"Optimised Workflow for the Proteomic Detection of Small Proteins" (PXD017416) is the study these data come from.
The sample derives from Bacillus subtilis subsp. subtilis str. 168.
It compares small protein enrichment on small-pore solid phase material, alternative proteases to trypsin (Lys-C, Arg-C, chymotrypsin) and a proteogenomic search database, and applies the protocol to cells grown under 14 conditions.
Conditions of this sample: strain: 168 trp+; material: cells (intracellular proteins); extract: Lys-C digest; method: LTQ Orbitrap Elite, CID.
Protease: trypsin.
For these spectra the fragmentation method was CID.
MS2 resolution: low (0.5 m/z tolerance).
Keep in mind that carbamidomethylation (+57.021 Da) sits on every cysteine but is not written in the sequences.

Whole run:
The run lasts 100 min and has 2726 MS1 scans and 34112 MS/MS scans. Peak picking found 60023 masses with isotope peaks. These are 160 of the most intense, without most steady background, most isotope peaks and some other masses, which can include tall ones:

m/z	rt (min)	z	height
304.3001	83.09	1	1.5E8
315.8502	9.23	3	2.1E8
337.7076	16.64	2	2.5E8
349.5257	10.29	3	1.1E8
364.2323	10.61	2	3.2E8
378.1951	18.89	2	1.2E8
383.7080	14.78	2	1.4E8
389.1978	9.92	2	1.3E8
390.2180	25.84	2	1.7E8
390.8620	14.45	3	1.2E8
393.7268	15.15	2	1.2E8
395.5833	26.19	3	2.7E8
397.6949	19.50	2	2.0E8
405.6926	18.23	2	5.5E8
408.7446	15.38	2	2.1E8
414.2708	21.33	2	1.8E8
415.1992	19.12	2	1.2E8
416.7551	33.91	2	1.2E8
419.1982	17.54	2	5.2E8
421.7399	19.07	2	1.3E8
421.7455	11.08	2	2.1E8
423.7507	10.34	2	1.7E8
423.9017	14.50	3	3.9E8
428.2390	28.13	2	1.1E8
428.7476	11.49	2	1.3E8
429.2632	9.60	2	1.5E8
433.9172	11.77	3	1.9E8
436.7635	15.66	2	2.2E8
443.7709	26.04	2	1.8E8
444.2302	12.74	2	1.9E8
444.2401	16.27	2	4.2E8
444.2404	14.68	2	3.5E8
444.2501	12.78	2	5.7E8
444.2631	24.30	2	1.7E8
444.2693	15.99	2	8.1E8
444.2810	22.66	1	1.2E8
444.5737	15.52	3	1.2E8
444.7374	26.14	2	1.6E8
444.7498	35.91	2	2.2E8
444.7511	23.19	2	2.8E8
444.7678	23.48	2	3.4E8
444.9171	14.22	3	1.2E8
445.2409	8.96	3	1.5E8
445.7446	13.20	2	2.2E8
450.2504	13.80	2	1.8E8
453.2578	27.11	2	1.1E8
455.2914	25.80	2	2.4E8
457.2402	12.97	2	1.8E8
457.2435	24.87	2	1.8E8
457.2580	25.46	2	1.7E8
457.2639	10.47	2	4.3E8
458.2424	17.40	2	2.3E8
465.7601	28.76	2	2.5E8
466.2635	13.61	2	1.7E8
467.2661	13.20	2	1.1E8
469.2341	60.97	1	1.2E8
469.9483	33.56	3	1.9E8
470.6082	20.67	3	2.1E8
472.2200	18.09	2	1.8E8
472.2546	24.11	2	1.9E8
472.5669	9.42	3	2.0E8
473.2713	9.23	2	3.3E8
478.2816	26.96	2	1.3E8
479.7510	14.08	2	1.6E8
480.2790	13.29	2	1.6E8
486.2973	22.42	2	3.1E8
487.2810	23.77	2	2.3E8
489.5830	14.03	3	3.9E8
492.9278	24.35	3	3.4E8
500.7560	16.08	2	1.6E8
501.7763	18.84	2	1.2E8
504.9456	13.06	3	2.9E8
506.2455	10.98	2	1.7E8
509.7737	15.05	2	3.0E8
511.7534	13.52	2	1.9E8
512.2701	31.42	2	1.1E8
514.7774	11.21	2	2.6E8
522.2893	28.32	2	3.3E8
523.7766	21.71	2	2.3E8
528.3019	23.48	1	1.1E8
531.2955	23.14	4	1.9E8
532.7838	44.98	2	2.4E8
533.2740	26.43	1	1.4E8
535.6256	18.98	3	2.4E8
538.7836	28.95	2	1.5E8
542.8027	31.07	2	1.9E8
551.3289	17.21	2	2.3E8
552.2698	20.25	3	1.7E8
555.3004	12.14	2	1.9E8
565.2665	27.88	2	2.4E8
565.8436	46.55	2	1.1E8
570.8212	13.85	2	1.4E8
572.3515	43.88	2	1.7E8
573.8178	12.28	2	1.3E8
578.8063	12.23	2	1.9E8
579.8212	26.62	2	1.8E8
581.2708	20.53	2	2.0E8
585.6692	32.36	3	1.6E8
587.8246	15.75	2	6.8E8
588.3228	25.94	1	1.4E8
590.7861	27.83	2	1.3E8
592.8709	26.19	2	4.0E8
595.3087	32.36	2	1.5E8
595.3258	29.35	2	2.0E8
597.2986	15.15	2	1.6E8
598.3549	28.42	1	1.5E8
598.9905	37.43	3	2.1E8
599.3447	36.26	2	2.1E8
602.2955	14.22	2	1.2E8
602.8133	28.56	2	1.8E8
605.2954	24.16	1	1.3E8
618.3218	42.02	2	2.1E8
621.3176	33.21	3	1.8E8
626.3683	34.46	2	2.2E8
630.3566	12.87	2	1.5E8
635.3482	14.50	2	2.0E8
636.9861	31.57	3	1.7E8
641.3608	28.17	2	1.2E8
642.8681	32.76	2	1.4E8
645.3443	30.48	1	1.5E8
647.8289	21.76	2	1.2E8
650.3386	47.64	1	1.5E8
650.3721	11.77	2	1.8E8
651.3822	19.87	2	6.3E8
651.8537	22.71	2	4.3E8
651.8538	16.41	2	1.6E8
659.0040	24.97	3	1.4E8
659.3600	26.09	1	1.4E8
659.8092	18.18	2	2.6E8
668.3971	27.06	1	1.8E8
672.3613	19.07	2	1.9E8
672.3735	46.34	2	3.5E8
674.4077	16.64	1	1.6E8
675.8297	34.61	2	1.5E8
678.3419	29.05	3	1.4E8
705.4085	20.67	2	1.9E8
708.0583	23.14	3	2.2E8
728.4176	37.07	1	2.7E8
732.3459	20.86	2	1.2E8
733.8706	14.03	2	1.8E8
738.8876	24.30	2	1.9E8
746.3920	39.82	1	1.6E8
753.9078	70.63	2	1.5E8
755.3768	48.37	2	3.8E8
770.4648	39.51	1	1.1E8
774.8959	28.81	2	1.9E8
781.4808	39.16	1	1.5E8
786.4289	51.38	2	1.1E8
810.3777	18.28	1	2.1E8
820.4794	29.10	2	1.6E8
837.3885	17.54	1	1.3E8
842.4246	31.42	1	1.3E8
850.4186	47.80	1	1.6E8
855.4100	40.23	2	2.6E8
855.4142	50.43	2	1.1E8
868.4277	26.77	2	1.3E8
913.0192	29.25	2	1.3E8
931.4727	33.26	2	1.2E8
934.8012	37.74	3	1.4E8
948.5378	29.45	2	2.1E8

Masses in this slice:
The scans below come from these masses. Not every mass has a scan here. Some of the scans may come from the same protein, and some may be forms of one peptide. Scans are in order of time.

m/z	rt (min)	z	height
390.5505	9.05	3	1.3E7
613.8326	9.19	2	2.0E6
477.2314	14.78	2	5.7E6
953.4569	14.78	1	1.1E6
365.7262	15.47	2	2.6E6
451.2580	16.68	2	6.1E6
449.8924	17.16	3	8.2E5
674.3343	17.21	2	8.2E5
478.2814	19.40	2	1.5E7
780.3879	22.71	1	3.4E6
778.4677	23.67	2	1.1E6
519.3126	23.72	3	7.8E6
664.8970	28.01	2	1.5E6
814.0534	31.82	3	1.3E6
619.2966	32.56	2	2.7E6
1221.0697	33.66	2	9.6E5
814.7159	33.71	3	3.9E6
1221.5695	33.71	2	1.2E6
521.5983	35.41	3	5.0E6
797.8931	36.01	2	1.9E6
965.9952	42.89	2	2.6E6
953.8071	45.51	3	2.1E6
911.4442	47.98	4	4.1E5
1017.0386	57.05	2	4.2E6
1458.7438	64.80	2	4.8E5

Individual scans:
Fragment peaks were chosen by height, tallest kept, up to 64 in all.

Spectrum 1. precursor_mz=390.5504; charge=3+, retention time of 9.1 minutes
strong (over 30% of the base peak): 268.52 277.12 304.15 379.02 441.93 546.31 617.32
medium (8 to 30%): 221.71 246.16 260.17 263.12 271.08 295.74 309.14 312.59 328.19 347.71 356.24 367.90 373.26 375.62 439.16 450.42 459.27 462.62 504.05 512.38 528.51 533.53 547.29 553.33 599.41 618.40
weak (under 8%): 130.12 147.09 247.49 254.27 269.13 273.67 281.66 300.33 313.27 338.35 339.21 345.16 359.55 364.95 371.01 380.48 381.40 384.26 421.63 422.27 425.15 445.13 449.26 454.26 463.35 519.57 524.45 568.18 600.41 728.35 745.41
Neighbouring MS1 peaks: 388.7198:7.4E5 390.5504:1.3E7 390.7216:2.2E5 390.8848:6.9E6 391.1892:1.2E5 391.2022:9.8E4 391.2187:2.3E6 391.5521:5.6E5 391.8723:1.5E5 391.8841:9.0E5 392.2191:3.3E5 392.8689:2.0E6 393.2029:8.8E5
Likeliest peptide: NRGPQASNVVK
Estimated probability: 99%
Source protein: Cold shock protein CspD (cspD, P51777)
Ions assigned: [(147.09, "y1+"), (246.16, "y2+"), (345.16, "y3+"), (459.27, "y4+"), (546.31, "y5+"), (273.67, "y5++"), (617.32, "y6+"), (309.14, "y6++"), (745.41, "y7+"), (373.26, "y7++"), (421.63, "y8++"), (450.42, "y9++"), (528.51, "y10++"), (271.08, "b2+"), (328.19, "b3+"), (425.15, "b4+"), (553.33, "b5+"), (277.12, "b5++"), (312.59, "b6++"), (356.24, "b7++"), (462.62, "b9++"), (512.38, "b10++"), (130.12, "y1-NH3+"), (728.35, "y7-NH3+"), (304.15, "b6-H2O++ or b6-NH3++"), (547.29, "y5+ isotope"), (618.40, "y6+ isotope")]

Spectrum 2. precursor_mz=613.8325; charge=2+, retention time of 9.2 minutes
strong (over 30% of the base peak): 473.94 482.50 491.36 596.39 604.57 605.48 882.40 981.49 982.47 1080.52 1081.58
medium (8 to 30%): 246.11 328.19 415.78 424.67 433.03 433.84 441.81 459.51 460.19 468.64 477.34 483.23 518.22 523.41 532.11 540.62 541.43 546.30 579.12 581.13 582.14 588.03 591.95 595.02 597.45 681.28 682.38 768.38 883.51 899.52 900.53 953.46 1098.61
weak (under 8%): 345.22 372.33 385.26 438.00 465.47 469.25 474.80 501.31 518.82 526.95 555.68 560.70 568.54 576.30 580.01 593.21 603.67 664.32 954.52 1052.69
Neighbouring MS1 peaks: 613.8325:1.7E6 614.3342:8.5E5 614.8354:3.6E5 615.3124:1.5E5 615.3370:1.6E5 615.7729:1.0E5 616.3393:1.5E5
Relative to scan 1, this peptide measures about 57.02 Da heavier. Recurring here: that scan's y2+, y3+ and y5+. Shifted by that mass, divided by the ion's charge: that scan's b2+ to 328.19 (b3+ here), b3+ to 385.26 (b4+ here), b9++ to 491.36 (b10++ here).
Likeliest peptide: GNRGPQASNVVK
Estimated probability: 99%
Source protein: Cold shock protein CspD (cspD, P51777)
Ions assigned: [(246.11, "y2+"), (345.22, "y3+"), (546.30, "y5+"), (899.52, "y9+"), (328.19, "b3+"), (385.26, "b4+"), (681.28, "b7+"), (768.38, "b8+"), (882.40, "b9+"), (981.49, "b10+"), (491.36, "b10++"), (1080.52, "b11+"), (576.30, "y11-H2O++"), (593.21, "b6-NH3+"), (664.32, "b7-NH3+"), (953.46, "a10+"), (604.57, "precursor-H2O++"), (682.38, "b7+ isotope"), (883.51, "b9+ isotope"), (900.53, "y9+ isotope"), (982.47, "b10+ isotope"), (1081.58, "b11+ isotope")]

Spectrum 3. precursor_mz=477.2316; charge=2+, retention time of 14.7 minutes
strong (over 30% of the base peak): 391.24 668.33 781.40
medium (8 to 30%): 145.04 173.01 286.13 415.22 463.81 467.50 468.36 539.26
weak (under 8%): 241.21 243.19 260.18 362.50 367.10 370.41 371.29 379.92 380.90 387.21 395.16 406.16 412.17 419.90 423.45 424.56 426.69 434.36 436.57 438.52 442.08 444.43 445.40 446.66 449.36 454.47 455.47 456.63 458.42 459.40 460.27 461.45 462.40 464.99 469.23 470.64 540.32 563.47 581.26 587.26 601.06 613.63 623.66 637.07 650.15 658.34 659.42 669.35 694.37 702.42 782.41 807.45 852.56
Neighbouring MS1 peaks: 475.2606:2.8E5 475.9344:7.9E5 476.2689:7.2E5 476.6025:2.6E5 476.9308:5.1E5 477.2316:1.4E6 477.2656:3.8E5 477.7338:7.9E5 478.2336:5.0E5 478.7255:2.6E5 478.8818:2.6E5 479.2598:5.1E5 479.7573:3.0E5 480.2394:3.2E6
Likeliest peptide: TAIEGDGYK
Estimated probability: 99%
Source protein: Cold shock protein CspD (cspD, P51777)
Ions assigned: [(367.10, "y3+"), (539.26, "y5+"), (668.33, "y6+"), (781.40, "y7+"), (391.24, "y7++"), (852.56, "y8+"), (426.69, "y8++"), (173.01, "b2+"), (286.13, "b3+"), (415.22, "b4+"), (587.26, "b6+"), (145.04, "a2+"), (468.36, "precursor-H2O++"), (540.32, "y5+ isotope"), (669.35, "y6+ isotope"), (782.41, "y7+ isotope")]

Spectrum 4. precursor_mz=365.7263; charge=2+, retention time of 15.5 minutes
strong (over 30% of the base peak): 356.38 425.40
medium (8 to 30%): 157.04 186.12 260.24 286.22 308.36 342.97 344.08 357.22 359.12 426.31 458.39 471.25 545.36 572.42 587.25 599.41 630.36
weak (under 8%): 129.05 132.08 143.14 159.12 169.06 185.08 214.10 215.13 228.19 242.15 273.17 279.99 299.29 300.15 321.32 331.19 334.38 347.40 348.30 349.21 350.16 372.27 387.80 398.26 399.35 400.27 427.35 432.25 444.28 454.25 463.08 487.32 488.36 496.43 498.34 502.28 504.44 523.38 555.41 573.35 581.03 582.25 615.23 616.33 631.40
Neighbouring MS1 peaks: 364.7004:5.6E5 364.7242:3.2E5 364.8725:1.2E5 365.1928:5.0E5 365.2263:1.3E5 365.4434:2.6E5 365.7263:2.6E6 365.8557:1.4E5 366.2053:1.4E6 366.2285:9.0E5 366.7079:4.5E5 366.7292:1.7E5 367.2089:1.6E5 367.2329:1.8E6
Likeliest peptide: ASNVVKL
Estimated probability: 95%
Source protein: Cold shock protein CspD (cspD, P51777)
Ions assigned: [(132.08, "y1+"), (260.24, "y2+"), (458.39, "y4+"), (572.42, "y5+"), (159.12, "b2+"), (273.17, "b3+"), (372.27, "b4+"), (471.25, "b5+"), (599.41, "b6+"), (555.41, "y5-NH3+"), (454.25, "b5-NH3+"), (356.38, "precursor-H2O++"), (573.35, "y5+ isotope")]

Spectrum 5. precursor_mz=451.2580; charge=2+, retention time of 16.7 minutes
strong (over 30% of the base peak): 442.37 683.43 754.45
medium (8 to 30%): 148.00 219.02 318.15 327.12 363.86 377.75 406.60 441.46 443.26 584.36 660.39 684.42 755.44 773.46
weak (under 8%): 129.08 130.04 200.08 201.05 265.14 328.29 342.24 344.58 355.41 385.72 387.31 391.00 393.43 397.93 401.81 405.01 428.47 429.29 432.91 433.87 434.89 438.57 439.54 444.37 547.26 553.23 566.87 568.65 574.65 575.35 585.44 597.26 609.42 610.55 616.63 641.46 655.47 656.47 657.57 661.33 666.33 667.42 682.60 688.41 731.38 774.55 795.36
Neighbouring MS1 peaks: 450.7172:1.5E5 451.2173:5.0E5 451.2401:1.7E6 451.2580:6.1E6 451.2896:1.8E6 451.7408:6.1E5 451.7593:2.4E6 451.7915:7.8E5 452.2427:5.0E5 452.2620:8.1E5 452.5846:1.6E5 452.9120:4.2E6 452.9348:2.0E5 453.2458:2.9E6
Likeliest peptide: GIRTGVVAE
Estimated probability: 99%
Source protein: NADH dehydrogenase (ahpF, P42974)
Ions assigned: [(148.00, "y1+"), (219.02, "y2+"), (318.15, "y3+"), (575.35, "y6+"), (731.38, "y7+"), (327.12, "b3+"), (584.36, "b6+"), (683.43, "b7+"), (754.45, "b8+"), (377.75, "b8++"), (130.04, "y1-H2O+"), (201.05, "y2-H2O+"), (666.33, "b7-NH3+"), (442.37, "precursor-H2O++"), (585.44, "b6+ isotope"), (667.42, "b7-NH3+ isotope"), (684.42, "b7+ isotope"), (755.44, "b8+ isotope")]

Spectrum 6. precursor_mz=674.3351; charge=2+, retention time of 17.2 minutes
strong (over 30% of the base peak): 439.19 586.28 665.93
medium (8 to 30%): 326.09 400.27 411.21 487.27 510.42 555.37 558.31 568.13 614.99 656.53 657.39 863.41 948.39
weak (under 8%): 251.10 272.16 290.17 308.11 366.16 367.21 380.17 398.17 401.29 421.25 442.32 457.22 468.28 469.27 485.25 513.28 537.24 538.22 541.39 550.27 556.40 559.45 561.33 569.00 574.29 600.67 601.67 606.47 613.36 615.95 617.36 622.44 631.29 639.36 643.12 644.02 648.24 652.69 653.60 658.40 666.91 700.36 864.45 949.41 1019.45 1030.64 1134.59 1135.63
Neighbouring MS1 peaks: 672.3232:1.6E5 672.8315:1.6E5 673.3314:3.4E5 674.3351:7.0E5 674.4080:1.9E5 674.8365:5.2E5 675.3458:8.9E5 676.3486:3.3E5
Likeliest peptide: NVDGVYNADPRK
Estimated probability: 99%
Source protein: Uridylate kinase (pyrH, O31749)
Ions assigned: [(400.27, "y3+"), (586.28, "y5+"), (700.36, "y6+"), (863.41, "y7+"), (1019.45, "y9+"), (510.42, "y9++"), (1134.59, "y10+"), (485.25, "b5+"), (648.24, "b6+"), (948.39, "b9+"), (468.28, "b5-NH3+"), (631.29, "b6-NH3+"), (457.22, "a5+"), (568.13, "y10++ or y5-H2O+"), (401.29, "y3+ isotope"), (949.41, "b9+ isotope")]

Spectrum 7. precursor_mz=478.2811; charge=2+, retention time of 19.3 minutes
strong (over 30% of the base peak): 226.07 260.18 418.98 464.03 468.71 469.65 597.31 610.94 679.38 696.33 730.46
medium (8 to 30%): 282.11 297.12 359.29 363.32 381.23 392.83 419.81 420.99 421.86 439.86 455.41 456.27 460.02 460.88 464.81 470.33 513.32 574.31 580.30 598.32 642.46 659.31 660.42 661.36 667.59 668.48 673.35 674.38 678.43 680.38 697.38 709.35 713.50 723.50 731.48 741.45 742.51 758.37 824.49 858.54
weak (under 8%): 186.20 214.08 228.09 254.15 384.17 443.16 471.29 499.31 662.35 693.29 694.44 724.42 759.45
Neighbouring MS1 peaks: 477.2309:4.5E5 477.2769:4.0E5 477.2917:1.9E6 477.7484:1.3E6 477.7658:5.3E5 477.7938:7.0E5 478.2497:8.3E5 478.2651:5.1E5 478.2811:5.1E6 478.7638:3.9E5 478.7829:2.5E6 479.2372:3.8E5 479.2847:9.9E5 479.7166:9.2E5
Against scan 4, the neutral mass is about 225.11 Da heavier. Recurring here: that scan's y2+. Moved by the same mass: that scan's b2+ to 384.17 (b4+ here), b4+ to 597.31 (b6+ here), b5+ to 696.33 (b7+ here), b6+ to 824.49 (b8+ here).
Likeliest peptide: PQASNVVKL
Estimated probability: 99%
Source protein: Cold shock protein CspD (cspD, P51777)
Ions assigned: [(260.18, "y2+"), (359.29, "y3+"), (659.31, "y6+"), (730.46, "y7+"), (858.54, "y8+"), (226.07, "b2+"), (297.12, "b3+"), (384.17, "b4+"), (597.31, "b6+"), (696.33, "b7+"), (824.49, "b8+"), (580.30, "b6-NH3+"), (678.43, "b7-H2O+"), (469.65, "precursor-H2O++"), (598.32, "b6+ isotope"), (660.42, "y6+ isotope"), (697.38, "b7+ isotope"), (731.48, "y7+ isotope")]

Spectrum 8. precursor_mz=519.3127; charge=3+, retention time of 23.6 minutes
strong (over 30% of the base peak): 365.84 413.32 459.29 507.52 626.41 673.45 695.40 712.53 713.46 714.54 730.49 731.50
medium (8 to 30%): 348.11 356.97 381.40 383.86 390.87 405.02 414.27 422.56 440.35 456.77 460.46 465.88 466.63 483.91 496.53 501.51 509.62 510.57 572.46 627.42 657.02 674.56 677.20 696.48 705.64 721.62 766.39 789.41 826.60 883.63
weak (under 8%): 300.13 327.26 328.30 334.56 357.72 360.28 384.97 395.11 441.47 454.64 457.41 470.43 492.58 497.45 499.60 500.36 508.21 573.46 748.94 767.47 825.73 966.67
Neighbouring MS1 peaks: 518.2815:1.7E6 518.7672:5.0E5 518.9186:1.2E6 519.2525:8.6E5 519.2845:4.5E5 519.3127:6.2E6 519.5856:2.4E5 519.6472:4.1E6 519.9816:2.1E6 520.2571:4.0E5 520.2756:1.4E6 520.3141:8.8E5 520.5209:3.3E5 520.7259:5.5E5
Likeliest peptide: RAVIGESIGTIVRGK
Estimated probability: 99%
Source protein: Uridylate kinase (pyrH, O31749)
Ions assigned: [(360.28, "y3+"), (459.29, "y4+"), (572.46, "y5+"), (673.45, "y6+"), (730.49, "y7+"), (365.84, "y7++"), (422.56, "y8++"), (465.88, "y9++"), (327.26, "b3+"), (440.35, "b4+"), (626.41, "b6+"), (713.46, "b7+"), (883.63, "b9+"), (677.20, "b13++"), (705.64, "b14++"), (695.40, "b7-H2O+"), (966.67, "b10-H2O+"), (483.91, "b10-H2O++"), (826.60, "b8+ or y8-NH3+"), (460.46, "y4+ isotope"), (573.46, "y5+ isotope"), (627.42, "b6+ isotope"), (674.56, "y6+ isotope"), (696.48, "b7-H2O+ isotope"), (714.54, "b7+ isotope"), (731.50, "y7+ isotope")]

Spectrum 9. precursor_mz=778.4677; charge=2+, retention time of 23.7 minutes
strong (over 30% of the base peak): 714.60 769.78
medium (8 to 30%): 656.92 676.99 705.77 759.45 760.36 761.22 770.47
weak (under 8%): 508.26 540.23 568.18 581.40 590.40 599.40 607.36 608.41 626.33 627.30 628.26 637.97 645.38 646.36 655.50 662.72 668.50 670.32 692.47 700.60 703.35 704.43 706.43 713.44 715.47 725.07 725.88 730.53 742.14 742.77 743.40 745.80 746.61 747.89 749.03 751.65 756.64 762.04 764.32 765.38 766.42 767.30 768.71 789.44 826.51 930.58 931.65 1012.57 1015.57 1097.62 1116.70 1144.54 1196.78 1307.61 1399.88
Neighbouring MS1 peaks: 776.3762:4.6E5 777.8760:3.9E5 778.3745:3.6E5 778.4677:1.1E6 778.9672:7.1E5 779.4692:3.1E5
Same neutral mass as scan 8, in a different charge state and at about the same time. The peaks in common include scan 8's b6+, b13++, b14++ and y7+.
Likeliest peptide: RAVIGESIGTIVRGK
Estimated probability: 99%
Source protein: Uridylate kinase (pyrH, O31749)
Ions assigned: [(730.53, "y7+"), (930.58, "y9+"), (1116.70, "y11+"), (1399.88, "y14+"), (626.33, "b6+"), (1097.62, "b11+"), (1196.78, "b12+"), (676.99, "b13++"), (705.77, "b14++"), (655.50, "y6-H2O+"), (769.78, "precursor-H2O++"), (627.30, "b6+ isotope"), (931.65, "y9+ isotope")]

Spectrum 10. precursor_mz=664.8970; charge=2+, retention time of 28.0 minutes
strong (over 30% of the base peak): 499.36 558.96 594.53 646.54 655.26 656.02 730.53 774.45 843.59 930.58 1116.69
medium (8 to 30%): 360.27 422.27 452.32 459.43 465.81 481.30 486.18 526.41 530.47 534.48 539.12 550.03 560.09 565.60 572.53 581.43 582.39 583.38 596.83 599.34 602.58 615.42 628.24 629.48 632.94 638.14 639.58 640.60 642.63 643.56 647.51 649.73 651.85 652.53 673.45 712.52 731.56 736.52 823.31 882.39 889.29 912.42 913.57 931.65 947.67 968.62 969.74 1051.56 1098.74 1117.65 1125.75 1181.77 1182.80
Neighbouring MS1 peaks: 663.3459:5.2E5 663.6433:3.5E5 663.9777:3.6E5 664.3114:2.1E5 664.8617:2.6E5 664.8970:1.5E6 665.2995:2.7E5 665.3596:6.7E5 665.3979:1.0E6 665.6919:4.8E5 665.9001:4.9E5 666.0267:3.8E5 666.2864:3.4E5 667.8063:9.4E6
Compared with scan 8, this peptide measures about 227.14 Da lighter. Shared peaks include scan 8's y3+, y4+, y5+, y6+, y7+ and y9++. Moved by the same mass: that scan's b7+ to 486.18 (b5+ here).
Likeliest peptide: VIGESIGTIVRGK
Estimated probability: 99%
Source protein: Uridylate kinase (pyrH, O31749)
Ions assigned: [(360.27, "y3+"), (459.43, "y4+"), (572.53, "y5+"), (673.45, "y6+"), (730.53, "y7+"), (843.59, "y8+"), (930.58, "y9+"), (465.81, "y9++"), (530.47, "y10++"), (1116.69, "y11+"), (558.96, "y11++"), (615.42, "y12++"), (486.18, "b5+"), (599.34, "b6+"), (1125.75, "b11+"), (712.52, "y7-H2O+"), (913.57, "y9-NH3+"), (581.43, "b6-H2O+"), (656.02, "precursor-H2O++"), (731.56, "y7+ isotope"), (931.65, "y9+ isotope"), (1117.65, "y11+ isotope")]

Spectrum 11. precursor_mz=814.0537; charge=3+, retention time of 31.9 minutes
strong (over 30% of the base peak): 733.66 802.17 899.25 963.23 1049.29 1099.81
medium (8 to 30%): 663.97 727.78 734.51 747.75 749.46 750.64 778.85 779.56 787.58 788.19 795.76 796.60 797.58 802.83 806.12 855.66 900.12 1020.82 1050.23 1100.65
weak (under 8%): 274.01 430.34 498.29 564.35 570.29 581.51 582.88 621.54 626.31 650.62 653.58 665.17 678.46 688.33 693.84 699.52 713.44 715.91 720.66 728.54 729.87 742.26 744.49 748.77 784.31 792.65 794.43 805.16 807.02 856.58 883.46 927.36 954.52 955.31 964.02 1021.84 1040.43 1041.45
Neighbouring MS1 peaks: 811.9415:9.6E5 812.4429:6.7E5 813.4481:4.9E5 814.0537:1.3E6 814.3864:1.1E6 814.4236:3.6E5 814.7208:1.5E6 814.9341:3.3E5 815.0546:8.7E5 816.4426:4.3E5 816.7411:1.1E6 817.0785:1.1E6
Likeliest peptide: EITGDQSVNGITYVDRETGEEK
Estimated probability: 90%
Source protein: NADH dehydrogenase (ahpF, P42974)
Ions assigned: [(663.97, "y11++"), (806.12, "y14++"), (855.66, "y15++"), (899.25, "y16++"), (1020.82, "y18++"), (1049.29, "y19++"), (1099.81, "y20++"), (733.66, "y20+++"), (498.29, "b5-H2O+"), (626.31, "b6-H2O+"), (927.36, "b9-NH3+"), (963.23, "y17++ or y8+")]

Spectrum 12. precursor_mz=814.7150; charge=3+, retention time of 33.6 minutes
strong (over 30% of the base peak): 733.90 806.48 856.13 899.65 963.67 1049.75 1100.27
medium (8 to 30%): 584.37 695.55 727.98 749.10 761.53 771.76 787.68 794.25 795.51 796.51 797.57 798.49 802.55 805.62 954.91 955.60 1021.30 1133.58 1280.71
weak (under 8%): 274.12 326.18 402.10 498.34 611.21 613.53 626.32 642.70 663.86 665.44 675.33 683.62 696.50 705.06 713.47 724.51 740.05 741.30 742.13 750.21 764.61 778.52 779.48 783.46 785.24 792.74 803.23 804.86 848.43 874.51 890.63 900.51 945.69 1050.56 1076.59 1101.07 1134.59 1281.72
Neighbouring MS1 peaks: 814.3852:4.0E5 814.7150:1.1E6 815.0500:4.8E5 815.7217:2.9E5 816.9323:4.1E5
Likeliest peptide: EITGDQSVN(+0.98)GITYVDRETGEEK with an M+1 precursor
Estimated probability: 90%
Source protein: NADH dehydrogenase (ahpF, P42974)
Ions assigned: [(848.43, "y7+"), (613.53, "y10++"), (663.86, "y11++"), (749.10, "y13++"), (806.48, "y14++"), (856.13, "y15++"), (899.65, "y16++"), (1021.30, "y18++"), (1049.75, "y19++"), (1100.27, "y20++"), (733.90, "y20+++"), (771.76, "y21+++"), (326.18, "b3-H2O+"), (626.32, "b6-H2O+"), (954.91, "y17-NH3++ or y17-H2O++"), (963.67, "y17++ or y8+")]

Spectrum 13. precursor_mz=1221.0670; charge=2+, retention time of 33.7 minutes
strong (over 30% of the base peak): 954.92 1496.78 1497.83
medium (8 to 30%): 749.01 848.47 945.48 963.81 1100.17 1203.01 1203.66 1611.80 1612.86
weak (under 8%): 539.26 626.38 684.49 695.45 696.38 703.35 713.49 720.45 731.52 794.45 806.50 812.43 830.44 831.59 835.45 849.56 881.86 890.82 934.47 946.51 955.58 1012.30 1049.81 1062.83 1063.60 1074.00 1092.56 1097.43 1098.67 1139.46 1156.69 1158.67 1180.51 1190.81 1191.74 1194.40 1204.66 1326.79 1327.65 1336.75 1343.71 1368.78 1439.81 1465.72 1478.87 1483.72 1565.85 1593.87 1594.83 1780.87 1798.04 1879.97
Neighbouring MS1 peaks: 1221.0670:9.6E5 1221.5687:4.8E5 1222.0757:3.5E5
Likeliest peptide: EITGDQSVN(+0.98)GITYVDRETGEEK
Estimated probability: 99%
Source protein: NADH dehydrogenase (ahpF, P42974)
Ions assigned: [(848.47, "y7+"), (1062.83, "y9+"), (1326.79, "y11+"), (720.45, "y12++"), (1496.78, "y13+"), (749.01, "y13++"), (1611.80, "y14+"), (806.50, "y14++"), (1798.04, "y16+"), (1049.81, "y19++"), (1100.17, "y20++"), (1156.69, "y21++"), (731.52, "b7+"), (945.48, "b9+"), (954.92, "y17-H2O++"), (626.38, "b6-H2O+"), (713.49, "b7-H2O+"), (703.35, "a7+"), (963.81, "y17++ or y8+"), (849.56, "y7+ isotope"), (1327.65, "y11+ isotope"), (1497.83, "y13+ isotope"), (1612.86, "y14+ isotope")]

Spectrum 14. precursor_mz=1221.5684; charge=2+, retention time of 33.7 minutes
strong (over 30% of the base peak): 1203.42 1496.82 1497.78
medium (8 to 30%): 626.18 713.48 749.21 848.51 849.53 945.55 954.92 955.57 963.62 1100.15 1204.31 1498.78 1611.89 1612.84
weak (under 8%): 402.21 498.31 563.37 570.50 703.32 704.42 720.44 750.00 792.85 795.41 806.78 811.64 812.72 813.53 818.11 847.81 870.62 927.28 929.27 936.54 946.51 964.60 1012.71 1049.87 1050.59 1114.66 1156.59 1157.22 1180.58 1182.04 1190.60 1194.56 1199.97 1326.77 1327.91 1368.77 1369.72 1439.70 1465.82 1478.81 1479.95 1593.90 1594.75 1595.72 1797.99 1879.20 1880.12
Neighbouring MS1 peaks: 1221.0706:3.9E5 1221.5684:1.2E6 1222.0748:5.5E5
Likeliest peptide: EITGDQSVN(+0.98)GITYVDRETGEEK with an M+1 precursor
Estimated probability: 90%
Source protein: NADH dehydrogenase (ahpF, P42974)
Ions assigned: [(563.37, "y5+"), (848.51, "y7+"), (963.62, "y8+"), (1326.77, "y11+"), (1439.70, "y12+"), (720.44, "y12++"), (1496.82, "y13+"), (749.21, "y13++"), (1611.89, "y14+"), (1797.99, "y16+"), (1100.15, "y20++"), (1156.59, "y21++"), (945.55, "b9+"), (1594.75, "y14-NH3+"), (498.31, "b5-H2O+"), (713.48, "b7-H2O+"), (849.53, "y7+ isotope"), (964.60, "y8+ isotope"), (1327.91, "y11+ isotope"), (1497.78, "y13+ isotope"), (1595.72, "y14-NH3+ isotope"), (1612.84, "y14+ isotope")]

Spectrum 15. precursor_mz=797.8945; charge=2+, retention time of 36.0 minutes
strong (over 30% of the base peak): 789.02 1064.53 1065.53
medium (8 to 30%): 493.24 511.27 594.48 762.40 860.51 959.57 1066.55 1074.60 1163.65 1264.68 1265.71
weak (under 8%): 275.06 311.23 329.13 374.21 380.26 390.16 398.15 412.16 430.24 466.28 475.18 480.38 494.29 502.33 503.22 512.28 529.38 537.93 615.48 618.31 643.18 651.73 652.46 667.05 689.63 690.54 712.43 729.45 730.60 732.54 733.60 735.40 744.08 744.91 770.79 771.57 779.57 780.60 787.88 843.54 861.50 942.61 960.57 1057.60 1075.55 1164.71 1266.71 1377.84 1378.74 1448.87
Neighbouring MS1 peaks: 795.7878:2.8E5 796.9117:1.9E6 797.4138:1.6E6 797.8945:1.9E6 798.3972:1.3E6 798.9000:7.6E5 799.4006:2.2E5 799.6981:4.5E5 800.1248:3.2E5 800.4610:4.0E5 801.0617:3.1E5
Likeliest peptide: EYDIDVMNLQRAK
Estimated probability: 99%
Source protein: NADH dehydrogenase (ahpF, P42974)
Ions assigned: [(374.21, "y3+"), (502.33, "y4+"), (615.48, "y5+"), (729.45, "y6+"), (860.51, "y7+"), (959.57, "y8+"), (480.38, "y8++"), (1074.60, "y9+"), (537.93, "y9++"), (594.48, "y10++"), (733.60, "y12++"), (735.40, "b6+"), (1377.84, "b11+"), (712.43, "y6-NH3+"), (843.54, "y7-NH3+"), (1057.60, "y9-NH3+"), (275.06, "b2-H2O+"), (390.16, "b3-H2O+"), (503.22, "b4-H2O+"), (618.31, "b5-H2O+"), (380.26, "a3+"), (493.24, "a4+"), (789.02, "precursor-H2O++"), (730.60, "y6+ isotope"), (861.50, "y7+ isotope"), (960.57, "y8+ isotope"), (1378.74, "b11+ isotope")]

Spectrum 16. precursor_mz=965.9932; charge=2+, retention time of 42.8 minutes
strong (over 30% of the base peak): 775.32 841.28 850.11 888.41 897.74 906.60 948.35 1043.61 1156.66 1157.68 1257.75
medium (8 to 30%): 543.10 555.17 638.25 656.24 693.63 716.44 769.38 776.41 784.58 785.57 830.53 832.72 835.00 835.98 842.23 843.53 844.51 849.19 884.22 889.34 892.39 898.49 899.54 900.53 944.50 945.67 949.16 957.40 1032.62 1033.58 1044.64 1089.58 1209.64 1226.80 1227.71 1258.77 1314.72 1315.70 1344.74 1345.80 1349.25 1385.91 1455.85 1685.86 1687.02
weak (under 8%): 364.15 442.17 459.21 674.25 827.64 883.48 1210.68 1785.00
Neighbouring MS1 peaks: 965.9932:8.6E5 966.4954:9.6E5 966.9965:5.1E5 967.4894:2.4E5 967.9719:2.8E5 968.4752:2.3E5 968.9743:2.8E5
Relative to scan 2, the neutral mass is about 704.32 Da heavier. Moved by the same mass, divided by the ion's charge: that scan's b3+ to 1032.62 (b9+ here), b4+ to 1089.58 (b10+ here), b7+ to 1385.91 (b13+ here), b10+ to 1685.86 (b16+ here), b10++ to 843.53 (b16++ here).
Likeliest peptide: SFEIVEGNRGPQASNVVK
Estimated probability: 90%
Source protein: Cold shock protein CspD (cspD, P51777)
Ions assigned: [(1226.80, "y12+"), (784.58, "y15++"), (849.19, "y16++"), (364.15, "b3+"), (1032.62, "b9+"), (1089.58, "b10+"), (1314.72, "b12+"), (1385.91, "b13+"), (693.63, "b13++"), (1685.86, "b16+"), (843.53, "b16++"), (1785.00, "b17+"), (442.17, "y4-NH3+"), (1209.64, "y12-NH3+"), (1033.58, "b9+ isotope"), (1210.68, "y12-NH3+ isotope"), (1315.70, "b12+ isotope")]

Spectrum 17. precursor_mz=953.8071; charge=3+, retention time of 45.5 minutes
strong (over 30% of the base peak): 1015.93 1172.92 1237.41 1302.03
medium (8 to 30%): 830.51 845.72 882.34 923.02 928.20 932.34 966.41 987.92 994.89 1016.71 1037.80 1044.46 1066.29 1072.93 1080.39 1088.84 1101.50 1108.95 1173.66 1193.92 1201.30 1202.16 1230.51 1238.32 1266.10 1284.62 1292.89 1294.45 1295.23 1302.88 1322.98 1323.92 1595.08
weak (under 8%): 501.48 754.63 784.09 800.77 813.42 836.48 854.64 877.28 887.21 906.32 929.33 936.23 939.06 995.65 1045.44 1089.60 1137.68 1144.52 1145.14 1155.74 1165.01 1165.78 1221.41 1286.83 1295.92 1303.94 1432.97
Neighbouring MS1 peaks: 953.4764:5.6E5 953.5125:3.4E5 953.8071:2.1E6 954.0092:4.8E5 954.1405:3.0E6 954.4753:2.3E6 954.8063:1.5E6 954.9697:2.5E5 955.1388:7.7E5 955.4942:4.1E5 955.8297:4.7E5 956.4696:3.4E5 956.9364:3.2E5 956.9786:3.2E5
Likeliest peptide: unassigned

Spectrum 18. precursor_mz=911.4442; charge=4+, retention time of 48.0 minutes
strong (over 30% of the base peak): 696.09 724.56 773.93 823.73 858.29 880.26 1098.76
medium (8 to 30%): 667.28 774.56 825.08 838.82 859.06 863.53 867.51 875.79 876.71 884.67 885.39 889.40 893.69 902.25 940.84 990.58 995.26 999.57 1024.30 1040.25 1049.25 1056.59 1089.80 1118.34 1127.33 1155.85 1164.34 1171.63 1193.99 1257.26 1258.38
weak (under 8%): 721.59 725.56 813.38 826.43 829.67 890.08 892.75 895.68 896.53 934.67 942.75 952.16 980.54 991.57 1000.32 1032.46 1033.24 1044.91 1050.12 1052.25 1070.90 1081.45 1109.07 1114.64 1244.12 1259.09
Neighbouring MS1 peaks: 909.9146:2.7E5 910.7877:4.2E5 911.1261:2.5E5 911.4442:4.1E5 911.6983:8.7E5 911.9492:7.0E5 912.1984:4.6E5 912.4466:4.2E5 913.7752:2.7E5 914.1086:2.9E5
Likeliest peptide: MGSGTDASEFADKEPFDVLVVGGGPAGASAAIYTARK
Estimated probability: 90%
Source protein: NADH dehydrogenase (ahpF, P42974)
Ions assigned: [(980.54, "y9+"), (696.09, "y15++"), (724.56, "y16++"), (773.93, "y17++"), (823.73, "y18++"), (880.26, "y19++"), (1109.07, "y23++"), (999.57, "b19++"), (1049.25, "b20++"), (1098.76, "b21++"), (1127.33, "b22++"), (1155.85, "b23++"), (990.58, "b19-H2O++"), (893.69, "y8+ or b17++")]

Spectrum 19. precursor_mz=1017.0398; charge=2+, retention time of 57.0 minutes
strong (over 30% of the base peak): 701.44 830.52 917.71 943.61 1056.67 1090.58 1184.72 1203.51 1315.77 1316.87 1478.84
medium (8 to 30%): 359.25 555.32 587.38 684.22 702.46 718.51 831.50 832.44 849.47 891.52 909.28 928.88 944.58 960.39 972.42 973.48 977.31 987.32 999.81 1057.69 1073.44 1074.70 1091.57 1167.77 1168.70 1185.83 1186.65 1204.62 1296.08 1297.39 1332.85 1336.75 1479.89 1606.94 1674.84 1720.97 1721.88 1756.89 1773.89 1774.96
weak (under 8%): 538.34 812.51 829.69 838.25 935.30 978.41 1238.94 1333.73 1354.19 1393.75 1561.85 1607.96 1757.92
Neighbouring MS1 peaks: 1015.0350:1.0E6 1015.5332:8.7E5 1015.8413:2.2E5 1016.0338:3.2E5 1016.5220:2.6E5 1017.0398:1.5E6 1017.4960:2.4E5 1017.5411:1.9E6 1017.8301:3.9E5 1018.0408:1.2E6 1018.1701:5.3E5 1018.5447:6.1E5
Likeliest peptide: AQLNQYMQLIENDIVLK
Estimated probability: 99%
Source protein: NADH dehydrogenase (ahpF, P42974)
Ions assigned: [(359.25, "y3+"), (587.38, "y5+"), (701.44, "y6+"), (830.52, "y7+"), (943.61, "y8+"), (1056.67, "y9+"), (1184.72, "y10+"), (1315.77, "y11+"), (1478.84, "y12+"), (1606.94, "y13+"), (1720.97, "y14+"), (917.71, "y15++"), (555.32, "b5+"), (718.51, "b6+"), (849.47, "b7+"), (1090.58, "b9+"), (1203.51, "b10+"), (1561.85, "b13+"), (1674.84, "b14+"), (1773.89, "b15+"), (812.51, "y7-H2O+"), (1167.77, "y10-NH3+"), (538.34, "b5-NH3+"), (960.39, "b8-NH3+"), (1756.89, "b15-NH3+"), (702.46, "y6+ isotope"), (944.58, "y8+ isotope"), (1057.69, "y9+ isotope"), (1091.57, "b9+ isotope"), (1168.70, "y10-NH3+ isotope"), (1185.83, "y10+ isotope"), (1204.62, "b10+ isotope"), (1316.87, "y11+ isotope"), (1479.89, "y12+ isotope"), (1607.96, "y13+ isotope"), (1721.88, "y14+ isotope"), (1757.92, "b15-NH3+ isotope"), (1774.96, "b15+ isotope")]

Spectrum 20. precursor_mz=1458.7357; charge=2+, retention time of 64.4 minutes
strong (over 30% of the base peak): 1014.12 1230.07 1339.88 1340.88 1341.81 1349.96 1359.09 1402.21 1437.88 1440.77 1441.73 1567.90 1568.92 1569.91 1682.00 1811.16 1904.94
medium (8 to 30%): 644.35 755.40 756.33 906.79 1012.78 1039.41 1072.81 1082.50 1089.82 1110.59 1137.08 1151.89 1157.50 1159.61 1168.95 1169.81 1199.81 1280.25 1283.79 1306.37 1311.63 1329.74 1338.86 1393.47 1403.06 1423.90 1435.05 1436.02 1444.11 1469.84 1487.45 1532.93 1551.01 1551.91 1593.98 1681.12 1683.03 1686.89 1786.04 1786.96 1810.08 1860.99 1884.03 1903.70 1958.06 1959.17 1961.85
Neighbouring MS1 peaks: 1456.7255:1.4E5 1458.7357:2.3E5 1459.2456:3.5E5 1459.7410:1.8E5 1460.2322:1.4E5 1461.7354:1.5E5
Likeliest peptide: SLEEGQEVSFEIVEGN(+0.98)RGPQASNVVKL
Estimated probability: 75%
Other candidates: SLEEGQEVSFEIVEGNRGPQASN(+0.98)VVKL (10%); SLEEGQEVSFEIVEGNRGPQ(+0.98)ASNVVKL (10%)
Same sequence; the site is what is uncertain.
Source protein: Cold shock protein CspD (cspD, P51777)
Ions assigned (best match): [(1012.78, "y10+"), (1283.79, "y12+"), (1340.88, "y13+"), (1469.84, "y14+"), (1568.92, "y15+"), (1682.00, "y16+"), (1811.16, "y17+"), (1958.06, "y18+"), (1072.81, "y20++"), (1359.09, "y25++"), (644.35, "b6+"), (1904.94, "b17+"), (1393.47, "b26++"), (1349.96, "y25-H2O++"), (755.40, "b7-H2O+"), (756.33, "b7-NH3+"), (1230.07, "y23++ or b23++"), (1341.81, "y13+ isotope"), (1569.91, "y15+ isotope"), (1683.03, "y16+ isotope")]

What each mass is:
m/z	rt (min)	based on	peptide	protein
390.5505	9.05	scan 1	NRGPQASNVVK	cspD
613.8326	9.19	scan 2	GNRGPQASNVVK	cspD
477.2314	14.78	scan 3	TAIEGDGYK	cspD
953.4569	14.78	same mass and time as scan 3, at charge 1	TAIEGDGYK	cspD
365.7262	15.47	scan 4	ASNVVKL	cspD
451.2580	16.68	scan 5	GIRTGVVAE	ahpF
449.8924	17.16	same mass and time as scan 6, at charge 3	NVDGVYNADPRK	pyrH
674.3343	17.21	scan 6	NVDGVYNADPRK	pyrH
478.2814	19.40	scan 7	PQASNVVKL	cspD
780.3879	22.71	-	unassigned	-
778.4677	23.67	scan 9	RAVIGESIGTIVRGK	pyrH
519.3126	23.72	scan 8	RAVIGESIGTIVRGK	pyrH
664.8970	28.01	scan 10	VIGESIGTIVRGK	pyrH
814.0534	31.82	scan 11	EITGDQSVNGITYVDRETGEEK	ahpF
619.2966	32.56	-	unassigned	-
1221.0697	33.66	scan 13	EITGDQSVN(+0.98)GITYVDRETGEEK	ahpF
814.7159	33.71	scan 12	EITGDQSVN(+0.98)GITYVDRETGEEK with an M+1 precursor	ahpF
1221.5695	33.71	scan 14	EITGDQSVN(+0.98)GITYVDRETGEEK with an M+1 precursor	ahpF
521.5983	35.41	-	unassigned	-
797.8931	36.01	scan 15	EYDIDVMNLQRAK	ahpF
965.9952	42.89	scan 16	SFEIVEGNRGPQASNVVK	cspD
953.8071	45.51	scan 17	unassigned	-
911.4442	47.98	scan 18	MGSGTDASEFADKEPFDVLVVGGGPAGASAAIYTARK	ahpF
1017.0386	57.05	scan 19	AQLNQYMQLIENDIVLK	ahpF
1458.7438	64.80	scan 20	SLEEGQEVSFEIVEGN(+0.98)RGPQASNVVKL (site uncertain)	cspD

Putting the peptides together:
- Scans 1, 2, 3, 4, 7, 16 and 20: 7 peptides of Cold shock protein CspD (cspD, P51777). These scans cover residues 31-66 of its 66 residues.
- Scans 5, 11, 12, 13, 14, 15, 18 and 19: 5 peptides of NADH dehydrogenase (ahpF, P42974). These scans cover residues 9-25, 194-239, 275-287 and 408-429 of its 509 residues.
- Scans 6, 8, 9 and 10: 3 peptides of Uridylate kinase (pyrH, O31749). These scans cover residues 164-175 and 226-240 of its 240 residues.